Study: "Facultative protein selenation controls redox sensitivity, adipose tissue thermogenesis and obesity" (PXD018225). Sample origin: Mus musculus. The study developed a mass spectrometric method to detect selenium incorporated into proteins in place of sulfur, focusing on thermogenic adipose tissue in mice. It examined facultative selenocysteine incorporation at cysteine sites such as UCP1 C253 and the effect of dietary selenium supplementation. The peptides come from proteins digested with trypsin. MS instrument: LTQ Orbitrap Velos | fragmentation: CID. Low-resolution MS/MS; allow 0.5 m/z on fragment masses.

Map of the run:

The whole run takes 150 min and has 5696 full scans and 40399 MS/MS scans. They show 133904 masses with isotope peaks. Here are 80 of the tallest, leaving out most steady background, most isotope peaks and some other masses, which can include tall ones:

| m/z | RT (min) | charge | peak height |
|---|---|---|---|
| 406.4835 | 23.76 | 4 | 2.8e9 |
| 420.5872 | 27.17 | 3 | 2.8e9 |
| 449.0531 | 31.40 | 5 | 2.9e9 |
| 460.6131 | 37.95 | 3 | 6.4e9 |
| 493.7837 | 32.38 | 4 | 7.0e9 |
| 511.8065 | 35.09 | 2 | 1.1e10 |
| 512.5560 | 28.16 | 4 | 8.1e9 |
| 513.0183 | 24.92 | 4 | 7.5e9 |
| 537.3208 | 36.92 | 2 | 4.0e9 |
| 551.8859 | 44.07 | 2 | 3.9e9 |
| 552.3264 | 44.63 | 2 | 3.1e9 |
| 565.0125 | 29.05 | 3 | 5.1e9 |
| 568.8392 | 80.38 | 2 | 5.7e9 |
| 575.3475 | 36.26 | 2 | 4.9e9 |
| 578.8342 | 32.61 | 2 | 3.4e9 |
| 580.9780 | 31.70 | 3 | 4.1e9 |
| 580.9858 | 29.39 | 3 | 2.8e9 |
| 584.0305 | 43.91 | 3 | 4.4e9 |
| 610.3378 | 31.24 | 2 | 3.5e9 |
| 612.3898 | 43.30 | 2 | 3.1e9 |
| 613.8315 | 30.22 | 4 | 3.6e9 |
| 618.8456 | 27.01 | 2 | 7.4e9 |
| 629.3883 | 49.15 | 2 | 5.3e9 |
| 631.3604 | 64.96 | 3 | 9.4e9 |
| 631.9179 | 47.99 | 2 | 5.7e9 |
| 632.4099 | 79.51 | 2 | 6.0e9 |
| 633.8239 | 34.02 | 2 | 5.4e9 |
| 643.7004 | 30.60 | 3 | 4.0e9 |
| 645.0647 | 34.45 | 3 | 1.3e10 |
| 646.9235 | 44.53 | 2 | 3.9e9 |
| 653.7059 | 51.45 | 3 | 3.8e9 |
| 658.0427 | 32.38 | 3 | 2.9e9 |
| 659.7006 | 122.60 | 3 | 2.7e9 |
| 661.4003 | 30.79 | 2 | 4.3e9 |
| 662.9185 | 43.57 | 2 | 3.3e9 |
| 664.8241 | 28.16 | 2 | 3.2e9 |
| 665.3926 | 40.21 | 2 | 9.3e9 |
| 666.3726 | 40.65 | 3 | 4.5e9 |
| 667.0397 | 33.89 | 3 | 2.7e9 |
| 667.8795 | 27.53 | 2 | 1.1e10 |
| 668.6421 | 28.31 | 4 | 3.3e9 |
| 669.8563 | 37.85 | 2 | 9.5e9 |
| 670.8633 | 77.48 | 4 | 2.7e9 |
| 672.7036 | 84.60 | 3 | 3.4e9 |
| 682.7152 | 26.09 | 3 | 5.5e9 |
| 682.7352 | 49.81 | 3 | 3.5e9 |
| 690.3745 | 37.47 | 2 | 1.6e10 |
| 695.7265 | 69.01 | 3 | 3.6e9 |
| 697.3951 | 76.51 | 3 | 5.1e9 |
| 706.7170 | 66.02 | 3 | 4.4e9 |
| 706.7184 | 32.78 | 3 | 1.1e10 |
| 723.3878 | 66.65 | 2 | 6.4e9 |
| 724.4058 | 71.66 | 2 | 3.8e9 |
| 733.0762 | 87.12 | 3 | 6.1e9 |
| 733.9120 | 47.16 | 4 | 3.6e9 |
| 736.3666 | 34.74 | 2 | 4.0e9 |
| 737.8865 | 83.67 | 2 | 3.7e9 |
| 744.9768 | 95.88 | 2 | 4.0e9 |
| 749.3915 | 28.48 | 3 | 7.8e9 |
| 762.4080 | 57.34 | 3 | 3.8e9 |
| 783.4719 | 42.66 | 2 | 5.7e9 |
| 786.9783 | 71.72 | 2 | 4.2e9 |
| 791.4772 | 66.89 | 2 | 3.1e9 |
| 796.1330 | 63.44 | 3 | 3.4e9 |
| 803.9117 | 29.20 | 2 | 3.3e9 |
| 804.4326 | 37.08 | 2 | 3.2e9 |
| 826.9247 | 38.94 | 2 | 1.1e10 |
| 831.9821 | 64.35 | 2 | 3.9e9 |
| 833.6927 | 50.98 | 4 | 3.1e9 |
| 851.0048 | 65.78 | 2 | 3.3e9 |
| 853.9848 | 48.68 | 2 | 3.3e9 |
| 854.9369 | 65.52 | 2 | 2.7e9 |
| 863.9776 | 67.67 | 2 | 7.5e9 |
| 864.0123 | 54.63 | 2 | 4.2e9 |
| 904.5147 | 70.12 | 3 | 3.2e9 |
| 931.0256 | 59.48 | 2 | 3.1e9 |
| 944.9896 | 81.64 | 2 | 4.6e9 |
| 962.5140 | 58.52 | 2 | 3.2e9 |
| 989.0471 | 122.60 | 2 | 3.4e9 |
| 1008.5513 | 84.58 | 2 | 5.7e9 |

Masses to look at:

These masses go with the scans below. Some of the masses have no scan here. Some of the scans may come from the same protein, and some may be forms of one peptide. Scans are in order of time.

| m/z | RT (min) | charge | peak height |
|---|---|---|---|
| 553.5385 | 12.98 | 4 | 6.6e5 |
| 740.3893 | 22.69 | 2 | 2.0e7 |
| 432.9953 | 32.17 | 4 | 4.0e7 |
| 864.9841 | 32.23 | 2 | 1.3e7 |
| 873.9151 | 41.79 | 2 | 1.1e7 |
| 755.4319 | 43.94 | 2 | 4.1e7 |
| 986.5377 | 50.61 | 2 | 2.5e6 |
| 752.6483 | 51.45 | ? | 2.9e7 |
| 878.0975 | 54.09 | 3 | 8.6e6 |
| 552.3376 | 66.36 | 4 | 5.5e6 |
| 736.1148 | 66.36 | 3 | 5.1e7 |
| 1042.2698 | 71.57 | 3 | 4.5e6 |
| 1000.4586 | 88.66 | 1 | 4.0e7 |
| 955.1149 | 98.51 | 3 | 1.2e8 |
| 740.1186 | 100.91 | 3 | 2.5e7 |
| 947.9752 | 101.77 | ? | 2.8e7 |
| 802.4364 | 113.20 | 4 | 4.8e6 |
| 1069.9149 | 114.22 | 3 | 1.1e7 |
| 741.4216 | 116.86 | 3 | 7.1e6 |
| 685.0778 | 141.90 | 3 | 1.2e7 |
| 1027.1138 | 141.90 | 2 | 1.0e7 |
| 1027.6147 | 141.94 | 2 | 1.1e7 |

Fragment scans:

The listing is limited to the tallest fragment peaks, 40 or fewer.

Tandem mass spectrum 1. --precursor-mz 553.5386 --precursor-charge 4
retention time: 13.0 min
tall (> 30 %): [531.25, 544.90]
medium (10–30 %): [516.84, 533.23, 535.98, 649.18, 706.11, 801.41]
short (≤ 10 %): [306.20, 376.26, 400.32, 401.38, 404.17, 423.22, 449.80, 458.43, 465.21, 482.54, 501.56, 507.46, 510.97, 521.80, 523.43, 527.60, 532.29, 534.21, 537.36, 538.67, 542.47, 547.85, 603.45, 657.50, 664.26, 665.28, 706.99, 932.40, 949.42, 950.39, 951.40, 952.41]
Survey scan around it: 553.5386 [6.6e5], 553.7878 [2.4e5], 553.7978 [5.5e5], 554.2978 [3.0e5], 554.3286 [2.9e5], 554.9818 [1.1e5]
Candidates, best first:
#1 [TMT6plex]-K[TMT6plex]PDEAAPENHMEGTAR, probability 99%
Source protein: Zinc fingers and homeoboxes protein 2 (Zhx2, Q8C0C0)
Ions assigned:
* 706.11 = b_9²⁺
* 649.18 = b_8²⁺
* 535.98 = b_6²⁺
* 516.84 = b_10³⁺
* 533.23 = y_5
* 801.41 = y_7
* 400.32 = b_3²⁺
* 458.43 = y_8²⁺
* 664.26 = y_6
* 404.17 = y_4
* 534.21 = y_5+i
* 665.28 = y_6+i

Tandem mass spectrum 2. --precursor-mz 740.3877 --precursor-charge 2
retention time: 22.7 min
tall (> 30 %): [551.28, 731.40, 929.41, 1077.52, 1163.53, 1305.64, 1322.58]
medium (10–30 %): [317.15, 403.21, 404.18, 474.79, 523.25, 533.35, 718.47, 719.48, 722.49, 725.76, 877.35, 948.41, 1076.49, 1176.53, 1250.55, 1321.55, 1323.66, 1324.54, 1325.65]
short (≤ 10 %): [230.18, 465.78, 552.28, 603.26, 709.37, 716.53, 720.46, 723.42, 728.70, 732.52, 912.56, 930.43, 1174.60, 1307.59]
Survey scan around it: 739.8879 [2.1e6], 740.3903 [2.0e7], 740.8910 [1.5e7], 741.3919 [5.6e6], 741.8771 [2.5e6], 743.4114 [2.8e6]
Candidates, best first:
#1 [TMT6plex]-SSFPTQAEVER, probability 99%
Source protein: Zinc fingers and homeoboxes protein 2 (Zhx2, Q8C0C0)
Ions assigned:
* 929.41 = y_8
* 1077.52 = b_8
* 551.28 = b_3
* 1305.64 = b_10
* 1163.53 = y_10
* 523.25 = a_3
* 403.21 = y_3
* 1076.49 = y_9
* 404.18 = b_2
* 877.35 = b_6
* 1176.53 = b_9
* 948.41 = b_7
* 533.35 = b_3-H2O
* 317.15 = b_1
* 603.26 = y_5
* 552.28 = b_3+i
* 912.56 = y_8-NH3

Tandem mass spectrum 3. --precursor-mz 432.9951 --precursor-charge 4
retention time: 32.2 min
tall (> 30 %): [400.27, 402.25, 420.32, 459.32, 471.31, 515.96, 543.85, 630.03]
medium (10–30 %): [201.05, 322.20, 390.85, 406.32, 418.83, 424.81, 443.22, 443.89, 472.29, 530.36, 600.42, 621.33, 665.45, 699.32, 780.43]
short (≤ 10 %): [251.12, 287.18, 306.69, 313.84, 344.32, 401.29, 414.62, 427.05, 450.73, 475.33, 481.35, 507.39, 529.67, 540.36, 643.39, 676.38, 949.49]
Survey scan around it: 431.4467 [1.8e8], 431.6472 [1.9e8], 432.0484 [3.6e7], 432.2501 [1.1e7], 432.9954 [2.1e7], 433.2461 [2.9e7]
Candidates, best first:
#1 [TMT6plex]-GLAC[Nethylmaleimide]LHHLQNLR, probability 99%
Source protein: Distal membrane-arm assembly complex protein 2 (Dmac2, Q9D7K5)
Ions assigned:
* 459.32 = y_7²⁺
* 630.03 = y_9²⁺
* 471.31 = b_3
* 515.96 = y_8²⁺
* 420.32 = y_9³⁺
* 400.27 = b_2
* 543.85 = b_7²⁺
* 402.25 = y_3
* 699.32 = b_4
* 390.85 = y_6²⁺
* 600.42 = b_8²⁺
* 530.36 = y_4
* 443.22 = a_3 or b_9³⁺
* 780.43 = y_6
* 322.20 = y_5²⁺
* 665.45 = y_10²⁺
* 472.29 = b_3+i
* 344.32 = y_8³⁺
* 643.39 = y_5
* 475.33 = b_6²⁺
* 401.29 = b_2+i
* 306.69 = y_7³⁺
* 949.49 = b_6
* 287.18 = b_1

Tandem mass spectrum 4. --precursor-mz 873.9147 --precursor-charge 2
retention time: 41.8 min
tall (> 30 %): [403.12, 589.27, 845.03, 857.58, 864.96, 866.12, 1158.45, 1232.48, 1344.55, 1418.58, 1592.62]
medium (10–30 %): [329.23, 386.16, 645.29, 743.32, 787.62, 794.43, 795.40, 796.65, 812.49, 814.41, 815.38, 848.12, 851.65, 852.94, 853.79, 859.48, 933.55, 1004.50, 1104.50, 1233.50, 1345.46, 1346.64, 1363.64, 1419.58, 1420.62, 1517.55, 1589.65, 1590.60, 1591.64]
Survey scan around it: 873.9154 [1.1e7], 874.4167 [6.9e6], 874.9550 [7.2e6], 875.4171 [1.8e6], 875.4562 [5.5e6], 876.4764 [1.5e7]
Candidates, best first:
#1 [TMT6plex]-VWC[Nethylmaleimide]ATNEGEPMR, probability 99%
Source protein: E3 ubiquitin-protein ligase UBR4 (Ubr4, A2AN08)
Ions assigned:
* 1344.55 = b_9
* 1418.58 = y_11
* 1158.45 = b_7
* 589.27 = y_5
* 1232.48 = y_10
* 403.12 = y_3
* 864.96 = parent-H2O²⁺
* 1233.50 = y_10+i
* 1345.46 = b_9+i
* 1004.50 = y_9
* 329.23 = b_1
* 814.41 = b_4
* 1419.58 = y_11+i
* 386.16 = y_3-NH3
* 743.32 = b_3
* 933.55 = y_8

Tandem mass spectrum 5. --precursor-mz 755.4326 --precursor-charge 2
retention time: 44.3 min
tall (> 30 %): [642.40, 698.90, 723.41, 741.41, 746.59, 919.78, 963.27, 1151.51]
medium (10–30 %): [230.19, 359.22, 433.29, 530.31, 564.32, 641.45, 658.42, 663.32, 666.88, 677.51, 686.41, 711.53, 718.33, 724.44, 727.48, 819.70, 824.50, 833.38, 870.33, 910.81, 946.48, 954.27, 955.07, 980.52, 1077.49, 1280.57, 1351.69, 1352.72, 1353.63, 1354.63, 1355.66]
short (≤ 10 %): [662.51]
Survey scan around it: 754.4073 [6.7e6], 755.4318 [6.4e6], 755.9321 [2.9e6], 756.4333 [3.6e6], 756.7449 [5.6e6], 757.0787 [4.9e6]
Candidates, best first:
#1 [TMT6plex]-GNEGVFIMGK[TMT6plex], probability 99%
Source protein: Beta-sarcoglycan (Sgcb, P82349)
Ions assigned:
* 746.59 = parent-H2O²⁺
* 980.52 = y_7
* 824.50 = y_5
* 833.38 = b_6
* 564.32 = y_3
* 677.51 = y_4
* 686.41 = b_5
* 946.48 = b_7
* 433.29 = y_2
* 530.31 = b_3
* 1077.49 = b_8
* 359.22 = y_1-NH3

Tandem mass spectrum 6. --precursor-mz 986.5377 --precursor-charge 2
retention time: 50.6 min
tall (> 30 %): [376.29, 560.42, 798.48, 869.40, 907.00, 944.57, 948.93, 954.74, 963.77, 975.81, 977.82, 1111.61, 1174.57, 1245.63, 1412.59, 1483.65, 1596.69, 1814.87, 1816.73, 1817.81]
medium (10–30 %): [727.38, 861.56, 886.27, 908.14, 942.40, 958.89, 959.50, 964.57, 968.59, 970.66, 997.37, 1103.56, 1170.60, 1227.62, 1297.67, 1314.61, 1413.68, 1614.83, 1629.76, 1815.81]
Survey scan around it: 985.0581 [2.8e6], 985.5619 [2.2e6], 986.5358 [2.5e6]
Candidates, best first:
#1 [TMT6plex]-LGC[Nethylmaleimide]VAAQNGEDAIK[TMT6plex], probability 99%
Source protein: Protein kinase C epsilon type (Prkce, P16054)
Ions assigned:
* 1412.59 = b_11
* 977.82 = parent-H2O²⁺
* 560.42 = y_3
* 1596.69 = b_13
* 1483.65 = b_12
* 798.48 = b_5
* 376.29 = y_1
* 869.40 = b_6
* 1111.61 = b_8
* 1174.57 = y_9
* 1245.63 = y_10
* 1227.62 = y_10-H2O
* 727.38 = b_4
* 1413.68 = b_11+i
* 997.37 = b_7
* 1629.76 = y_13
* 1297.67 = b_10
* 1103.56 = y_8
* 861.56 = y_6

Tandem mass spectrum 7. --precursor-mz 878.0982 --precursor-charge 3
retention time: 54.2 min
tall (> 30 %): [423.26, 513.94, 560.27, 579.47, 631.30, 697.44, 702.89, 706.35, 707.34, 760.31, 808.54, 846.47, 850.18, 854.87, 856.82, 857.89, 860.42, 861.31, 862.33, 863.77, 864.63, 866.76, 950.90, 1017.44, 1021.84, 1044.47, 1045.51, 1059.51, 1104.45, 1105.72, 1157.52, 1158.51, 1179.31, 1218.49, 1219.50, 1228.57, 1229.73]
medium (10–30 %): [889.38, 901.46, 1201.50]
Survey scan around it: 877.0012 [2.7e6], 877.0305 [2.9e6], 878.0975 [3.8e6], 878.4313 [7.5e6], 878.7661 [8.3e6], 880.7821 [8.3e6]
Candidates, best first:
#1 [TMT6plex]-TFC[Nethylmaleimide]PPSGLASVNSQEEAHFTR, probability 99%
Source protein: Vacuolar protein sorting 13D (Vps13d, B1ART2)
Ions assigned:
* 1105.72 = b_18²⁺
* 1229.73 = b_20²⁺
* 1218.49 = y_10
* 1044.47 = b_7
* 706.35 = b_3
* 1219.50 = y_10+i
* 866.76 = y_16²⁺
* 1045.51 = b_7+i
* 560.27 = y_4
* 1179.31 = b_19²⁺
* 1228.57 = b_9
* 707.34 = b_3+i
* 1104.45 = y_9
* 808.54 = b_13²⁺
* 631.30 = y_5
* 1157.52 = b_8
* 423.26 = y_3
* 760.31 = y_6
* 1017.44 = y_8
* 702.89 = y_12²⁺
* 889.38 = y_7
* 1201.50 = y_10-NH3

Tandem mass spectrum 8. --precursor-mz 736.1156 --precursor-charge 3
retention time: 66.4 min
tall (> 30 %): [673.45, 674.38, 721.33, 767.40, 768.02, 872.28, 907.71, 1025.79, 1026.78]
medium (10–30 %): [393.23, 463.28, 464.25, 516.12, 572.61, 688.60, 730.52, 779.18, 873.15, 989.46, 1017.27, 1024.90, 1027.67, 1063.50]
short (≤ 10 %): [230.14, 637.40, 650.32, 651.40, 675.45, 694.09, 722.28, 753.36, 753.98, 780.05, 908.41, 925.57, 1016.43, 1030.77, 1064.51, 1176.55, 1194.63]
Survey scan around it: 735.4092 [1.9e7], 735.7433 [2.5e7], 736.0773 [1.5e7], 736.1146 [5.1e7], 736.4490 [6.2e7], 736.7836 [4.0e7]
Candidates, best first:
#1 [TMT6plex]-YAWGLNELK[TMT6plex]PISK[TMT6plex], probability 99%
Source protein: Mannosyl-oligosaccharide 1,2-alpha-mannosidase IA (Man1a1, P45700)
Ions assigned:
* 673.45 = y_4
* 767.40 = b_9²⁺
* 872.28 = y_11²⁺
* 674.38 = y_4+i
* 907.71 = y_12²⁺
* 572.61 = y_6²⁺
* 779.18 = y_10²⁺
* 516.12 = y_5²⁺
* 464.25 = b_2
* 1063.50 = b_7
* 463.28 = y_2
* 393.23 = b_1
* 650.32 = b_3
* 1030.77 = y_5
* 694.09 = y_8²⁺
* 1064.51 = b_7+i
* 1176.55 = b_8
* 637.40 = y_7²⁺
* 651.40 = b_3+i

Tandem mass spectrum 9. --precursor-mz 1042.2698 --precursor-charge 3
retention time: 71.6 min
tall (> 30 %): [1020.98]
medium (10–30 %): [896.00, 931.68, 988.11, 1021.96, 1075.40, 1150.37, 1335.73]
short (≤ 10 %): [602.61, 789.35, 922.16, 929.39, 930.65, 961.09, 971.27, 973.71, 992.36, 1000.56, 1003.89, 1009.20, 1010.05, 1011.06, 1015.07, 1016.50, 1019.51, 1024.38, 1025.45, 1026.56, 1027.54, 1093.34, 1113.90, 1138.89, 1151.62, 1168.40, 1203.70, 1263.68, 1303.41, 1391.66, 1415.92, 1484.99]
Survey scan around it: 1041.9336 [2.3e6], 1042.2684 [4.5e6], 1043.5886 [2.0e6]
Candidates, best first:
#1 [TMT6plex]-ILM[Oxidation]ADADGATK[TMT6plex]FPDVEK[TMT6plex]LEK[TMT6plex] at M+1, probability 80%
Source protein: Dolichyl-phosphate beta-glucosyltransferase (Alg5, Q9DB25), if the peptide is right
Ions assigned:
* 1075.40 = y_13²⁺ or b_16²⁺
* 1203.70 = y_6
* 1168.40 = y_15²⁺
* 789.35 = b_5
* 1415.92 = y_8

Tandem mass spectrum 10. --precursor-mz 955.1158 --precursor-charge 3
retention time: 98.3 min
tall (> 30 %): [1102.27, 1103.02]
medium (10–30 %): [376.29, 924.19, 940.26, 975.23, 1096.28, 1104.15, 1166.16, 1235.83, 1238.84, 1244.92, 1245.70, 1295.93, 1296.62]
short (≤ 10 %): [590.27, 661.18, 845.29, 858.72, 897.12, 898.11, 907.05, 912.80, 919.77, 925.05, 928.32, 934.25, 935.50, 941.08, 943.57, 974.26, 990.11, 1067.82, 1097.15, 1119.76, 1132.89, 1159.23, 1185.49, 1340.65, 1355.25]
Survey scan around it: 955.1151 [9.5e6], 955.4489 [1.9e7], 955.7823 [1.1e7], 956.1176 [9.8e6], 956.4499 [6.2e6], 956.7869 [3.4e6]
Candidates, best first:
#1 [Acetyl]-MMC[Nethylmaleimide]GAPSATMPATAETQEVADQVK[TMT6plex], probability 90%
Source protein: Cystatin-B (Cstb, Q62426)
Ions assigned:
* 1102.27 = y_19²⁺
* 1245.70 = b_11
* 924.19 = y_15²⁺ or b_17²⁺
* 1235.83 = b_23-H2O²⁺
* 376.29 = y_1
* 1166.16 = y_21²⁺
* 1244.92 = b_23²⁺
* 858.72 = y_14²⁺
* 661.18 = b_5
* 590.27 = b_4
* 845.29 = b_7

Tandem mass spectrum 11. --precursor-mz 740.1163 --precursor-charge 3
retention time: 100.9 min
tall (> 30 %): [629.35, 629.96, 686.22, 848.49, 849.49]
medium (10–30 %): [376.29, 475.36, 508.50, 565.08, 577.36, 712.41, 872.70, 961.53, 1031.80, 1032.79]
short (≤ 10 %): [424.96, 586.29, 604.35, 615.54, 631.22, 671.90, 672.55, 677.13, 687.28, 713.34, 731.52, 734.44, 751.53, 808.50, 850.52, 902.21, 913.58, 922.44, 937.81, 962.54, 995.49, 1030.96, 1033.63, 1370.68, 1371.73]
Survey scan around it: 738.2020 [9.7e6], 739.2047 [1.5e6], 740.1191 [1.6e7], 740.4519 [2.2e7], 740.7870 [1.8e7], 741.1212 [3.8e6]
Candidates, best first:
#1 [TMT6plex]-DALK[TMT6plex]ELELPFEVK[TMT6plex], probability 99%
Source protein: Vacuolar protein sorting 13D (Vps13d, B1ART2)
Ions assigned:
* 686.22 = b_8²⁺
* 848.49 = y_5
* 629.35 = b_7²⁺
* 849.49 = y_5+i
* 872.70 = b_11²⁺
* 508.50 = b_5²⁺
* 376.29 = y_1
* 565.08 = b_6²⁺
* 475.36 = y_2
* 961.53 = y_6
* 937.81 = y_12²⁺
* 922.44 = b_12²⁺
* 604.35 = y_3
* 424.96 = y_5²⁺
* 962.54 = y_6+i
* 1371.73 = b_8+i
* 751.53 = y_4
* 1370.68 = b_8
* 677.13 = b_8-H2O²⁺
* 902.21 = y_11²⁺
* 586.29 = y_3-H2O

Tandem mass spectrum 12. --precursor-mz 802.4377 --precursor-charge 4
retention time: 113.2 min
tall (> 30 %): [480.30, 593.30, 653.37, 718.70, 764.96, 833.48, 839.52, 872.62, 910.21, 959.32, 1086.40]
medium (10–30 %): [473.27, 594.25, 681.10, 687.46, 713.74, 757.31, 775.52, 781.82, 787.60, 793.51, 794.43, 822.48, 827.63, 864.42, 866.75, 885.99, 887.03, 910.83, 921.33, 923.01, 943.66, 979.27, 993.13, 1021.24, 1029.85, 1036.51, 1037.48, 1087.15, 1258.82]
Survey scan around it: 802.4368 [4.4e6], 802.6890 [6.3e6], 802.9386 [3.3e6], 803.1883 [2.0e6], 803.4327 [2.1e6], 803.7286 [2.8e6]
Candidates, best first:
#1 [TMT6plex]-LQLNIVEMK[TMT6plex]DENATLDGGDVLFTGR, probability 99%
Source protein: N(G),N(G)-dimethylarginine dimethylaminohydrolase 1 (Ddah1, Q9CWS0)
Ions assigned:
* 718.70 = y_14²⁺
* 480.30 = y_4
* 764.96 = b_9²⁺
* 1086.40 = b_15²⁺
* 593.30 = y_5
* 979.27 = b_13²⁺
* 1029.85 = b_14²⁺
* 1036.51 = y_10
* 943.66 = b_12²⁺
* 921.33 = y_9
* 794.43 = b_5-NH3
* 864.42 = y_8
* 1037.48 = y_10+i

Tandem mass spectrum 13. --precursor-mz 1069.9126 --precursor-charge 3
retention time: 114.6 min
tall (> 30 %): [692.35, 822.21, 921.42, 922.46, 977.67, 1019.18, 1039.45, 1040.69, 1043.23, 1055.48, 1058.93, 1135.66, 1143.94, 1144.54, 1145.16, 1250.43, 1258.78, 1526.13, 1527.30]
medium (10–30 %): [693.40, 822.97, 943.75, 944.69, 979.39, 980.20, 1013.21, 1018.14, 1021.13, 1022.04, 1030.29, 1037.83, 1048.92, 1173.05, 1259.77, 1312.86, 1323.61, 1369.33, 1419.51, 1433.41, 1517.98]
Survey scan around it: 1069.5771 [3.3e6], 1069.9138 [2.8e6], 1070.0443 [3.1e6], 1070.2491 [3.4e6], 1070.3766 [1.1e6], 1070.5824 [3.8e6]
Relative to scan 12, this peptide measures about 0.99 Da heavier. The peaks in common include scan 12's b_12²⁺, b_13²⁺, b_14²⁺ and y_9.
Candidates, best first:
#1 [TMT6plex]-LQLN[Deamidated]IVEMK[TMT6plex]DENATLDGGDVLFTGR, probability 55%
#2 [TMT6plex]-LQLNIVEMK[TMT6plex]DEN[Deamidated]ATLDGGDVLFTGR, probability 20%
#3 [TMT6plex]-LQ[Deamidated]LNIVEMK[TMT6plex]DENATLDGGDVLFTGR, probability 15%
Same sequence; the site is what is uncertain.
Source protein: N(G),N(G)-dimethylarginine dimethylaminohydrolase 1 (Ddah1, Q9CWS0)
Ions assigned, taking the likeliest candidate:
* 1143.94 = b_16²⁺
* 1258.78 = b_19²⁺
* 921.42 = y_9
* 922.46 = y_9+i
* 692.35 = y_6
* 1250.43 = y_12
* 1019.18 = y_17²⁺
* 1040.69 = b_7
* 979.39 = b_13²⁺
* 1021.13 = b_14-H2O²⁺
* 943.75 = b_12²⁺
* 1433.41 = y_24²⁺
* 1030.29 = b_14²⁺
* 693.40 = y_6+i
* 1369.33 = y_23²⁺
* 1173.05 = b_17²⁺
* 1312.86 = y_22²⁺

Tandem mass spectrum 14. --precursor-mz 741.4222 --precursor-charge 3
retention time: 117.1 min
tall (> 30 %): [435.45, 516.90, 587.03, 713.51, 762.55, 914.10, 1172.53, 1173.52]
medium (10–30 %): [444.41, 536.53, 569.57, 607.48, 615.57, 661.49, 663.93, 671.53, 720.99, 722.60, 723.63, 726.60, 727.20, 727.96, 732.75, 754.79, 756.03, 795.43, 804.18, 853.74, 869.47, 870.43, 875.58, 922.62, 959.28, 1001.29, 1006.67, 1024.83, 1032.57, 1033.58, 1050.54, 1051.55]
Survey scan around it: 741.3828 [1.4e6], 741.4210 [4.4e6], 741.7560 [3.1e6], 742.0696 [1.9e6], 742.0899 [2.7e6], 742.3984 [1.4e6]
Candidates, best first:
#1 [TMT6plex]-AIATTVTYPMQTVQSILR, probability 60%
Source protein: Peroxisomal membrane protein PMP34 (Slc25a17, O70579), if the peptide is right
Ions assigned:
* 587.03 = y_10²⁺
* 1172.53 = y_10
* 1024.83 = b_17²⁺
* 869.47 = y_15²⁺ or b_7-H2O
* 804.18 = b_13²⁺
* 959.28 = b_16-H2O²⁺
* 1050.54 = b_8
* 1032.57 = b_8-H2O
* 1051.55 = b_8+i
* 754.79 = b_12²⁺

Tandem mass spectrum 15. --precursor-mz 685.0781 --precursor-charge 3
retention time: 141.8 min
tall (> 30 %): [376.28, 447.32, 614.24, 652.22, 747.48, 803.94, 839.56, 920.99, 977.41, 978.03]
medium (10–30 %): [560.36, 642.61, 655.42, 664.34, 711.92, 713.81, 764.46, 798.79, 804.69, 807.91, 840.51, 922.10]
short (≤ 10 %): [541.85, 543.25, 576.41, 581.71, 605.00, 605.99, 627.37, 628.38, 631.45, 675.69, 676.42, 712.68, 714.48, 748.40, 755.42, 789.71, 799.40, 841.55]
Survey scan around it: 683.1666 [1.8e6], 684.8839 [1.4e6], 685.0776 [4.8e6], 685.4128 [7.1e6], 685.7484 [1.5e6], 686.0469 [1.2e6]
Candidates, best first:
#1 [TMT6plex]-LSYNDVQLFLAIAK[TMT6plex], probability 90%
Source protein: Vacuolar protein sorting 13D (Vps13d, B1ART2)
Ions assigned:
* 839.56 = b_13²⁺
* 747.48 = b_11²⁺
* 803.94 = b_12²⁺
* 376.28 = y_1
* 447.32 = y_2
* 711.92 = b_10²⁺
* 655.42 = b_9²⁺
* 560.36 = y_3
* 581.71 = b_8²⁺
* 631.45 = y_4
* 543.25 = y_3-NH3

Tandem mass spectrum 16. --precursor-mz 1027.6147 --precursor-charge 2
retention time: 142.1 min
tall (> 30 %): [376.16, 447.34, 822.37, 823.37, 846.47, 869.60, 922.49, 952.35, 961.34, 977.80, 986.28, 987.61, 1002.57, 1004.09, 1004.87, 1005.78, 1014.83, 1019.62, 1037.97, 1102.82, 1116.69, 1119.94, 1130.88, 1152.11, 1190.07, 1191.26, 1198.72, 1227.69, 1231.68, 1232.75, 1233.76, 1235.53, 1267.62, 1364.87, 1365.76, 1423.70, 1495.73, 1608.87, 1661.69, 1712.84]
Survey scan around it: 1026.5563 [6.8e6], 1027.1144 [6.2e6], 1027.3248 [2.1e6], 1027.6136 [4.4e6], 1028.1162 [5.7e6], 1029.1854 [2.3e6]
Candidates, best first:
#1 [TMT6plex]-LSYNDVQLFLAIAK[TMT6plex] at M+1, probability 35%
Source protein: Vacuolar protein sorting 13D (Vps13d, B1ART2), if the peptide is right
Ions assigned:
* 822.37 = b_5
* 1004.87 = y_7
* 1005.78 = y_7+i
* 447.34 = y_2
* 1231.68 = y_9
* 376.16 = y_1

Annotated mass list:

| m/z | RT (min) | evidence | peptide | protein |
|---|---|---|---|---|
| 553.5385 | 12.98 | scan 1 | [TMT6plex]-K[TMT6plex]PDEAAPENHMEGTAR | Zhx2 |
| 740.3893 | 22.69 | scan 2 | [TMT6plex]-SSFPTQAEVER | Zhx2 |
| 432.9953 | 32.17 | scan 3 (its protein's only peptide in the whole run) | [TMT6plex]-GLAC[Nethylmaleimide]LHHLQNLR | Dmac2 (rests on one peptide) |
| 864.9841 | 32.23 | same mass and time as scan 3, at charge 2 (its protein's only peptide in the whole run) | [TMT6plex]-GLAC[Nethylmaleimide]LHHLQNLR | Dmac2 (rests on one peptide) |
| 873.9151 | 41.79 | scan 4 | [TMT6plex]-VWC[Nethylmaleimide]ATNEGEPMR | Ubr4 |
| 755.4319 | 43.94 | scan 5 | [TMT6plex]-GNEGVFIMGK[TMT6plex] | Sgcb |
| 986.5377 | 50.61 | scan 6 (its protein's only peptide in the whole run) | [TMT6plex]-LGC[Nethylmaleimide]VAAQNGEDAIK[TMT6plex] | Prkce (rests on one peptide) |
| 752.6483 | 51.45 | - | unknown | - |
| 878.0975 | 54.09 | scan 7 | [TMT6plex]-TFC[Nethylmaleimide]PPSGLASVNSQEEAHFTR | Vps13d |
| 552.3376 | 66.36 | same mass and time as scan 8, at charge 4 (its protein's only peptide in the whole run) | [TMT6plex]-YAWGLNELK[TMT6plex]PISK[TMT6plex] | Man1a1 (rests on one peptide) |
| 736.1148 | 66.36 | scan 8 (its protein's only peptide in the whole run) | [TMT6plex]-YAWGLNELK[TMT6plex]PISK[TMT6plex] | Man1a1 (rests on one peptide) |
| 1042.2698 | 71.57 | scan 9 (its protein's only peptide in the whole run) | [TMT6plex]-ILM[Oxidation]ADADGATK[TMT6plex]FPDVEK[TMT6plex]LEK[TMT6plex] at M+1 (uncertain) | Alg5, if the peptide is right (rests on one peptide) |
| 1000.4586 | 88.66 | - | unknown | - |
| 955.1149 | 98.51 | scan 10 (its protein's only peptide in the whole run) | [Acetyl]-MMC[Nethylmaleimide]GAPSATMPATAETQEVADQVK[TMT6plex] | Cstb (rests on one peptide) |
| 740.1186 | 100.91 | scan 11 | [TMT6plex]-DALK[TMT6plex]ELELPFEVK[TMT6plex] | Vps13d |
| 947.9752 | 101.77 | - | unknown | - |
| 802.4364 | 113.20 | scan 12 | [TMT6plex]-LQLNIVEMK[TMT6plex]DENATLDGGDVLFTGR | Ddah1 |
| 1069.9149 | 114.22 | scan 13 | [TMT6plex]-LQLN[Deamidated]IVEMK[TMT6plex]DENATLDGGDVLFTGR (site uncertain) | Ddah1 |
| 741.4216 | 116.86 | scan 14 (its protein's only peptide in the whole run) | [TMT6plex]-AIATTVTYPMQTVQSILR (uncertain) | Slc25a17, if the peptide is right (rests on one peptide) |
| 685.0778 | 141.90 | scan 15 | [TMT6plex]-LSYNDVQLFLAIAK[TMT6plex] | Vps13d |
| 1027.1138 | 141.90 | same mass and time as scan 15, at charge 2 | [TMT6plex]-LSYNDVQLFLAIAK[TMT6plex] | Vps13d |
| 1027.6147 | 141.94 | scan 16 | [TMT6plex]-LSYNDVQLFLAIAK[TMT6plex] at M+1 (only a guess) | Vps13d, if the peptide is right |

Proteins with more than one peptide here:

- Scans 1 and 2: 2 peptides of Zinc fingers and homeoboxes protein 2 (Zhx2, Q8C0C0). These scans cover residues 202-217 and 551-561 of its 836 residues.
- Scans 7, 11 and 15: 3 peptides of Vacuolar protein sorting 13D (Vps13d, B1ART2). These scans cover residues 45-57, 1453-1473 and 2578-2591 of its 4390 residues. Scan 16 may belong here too.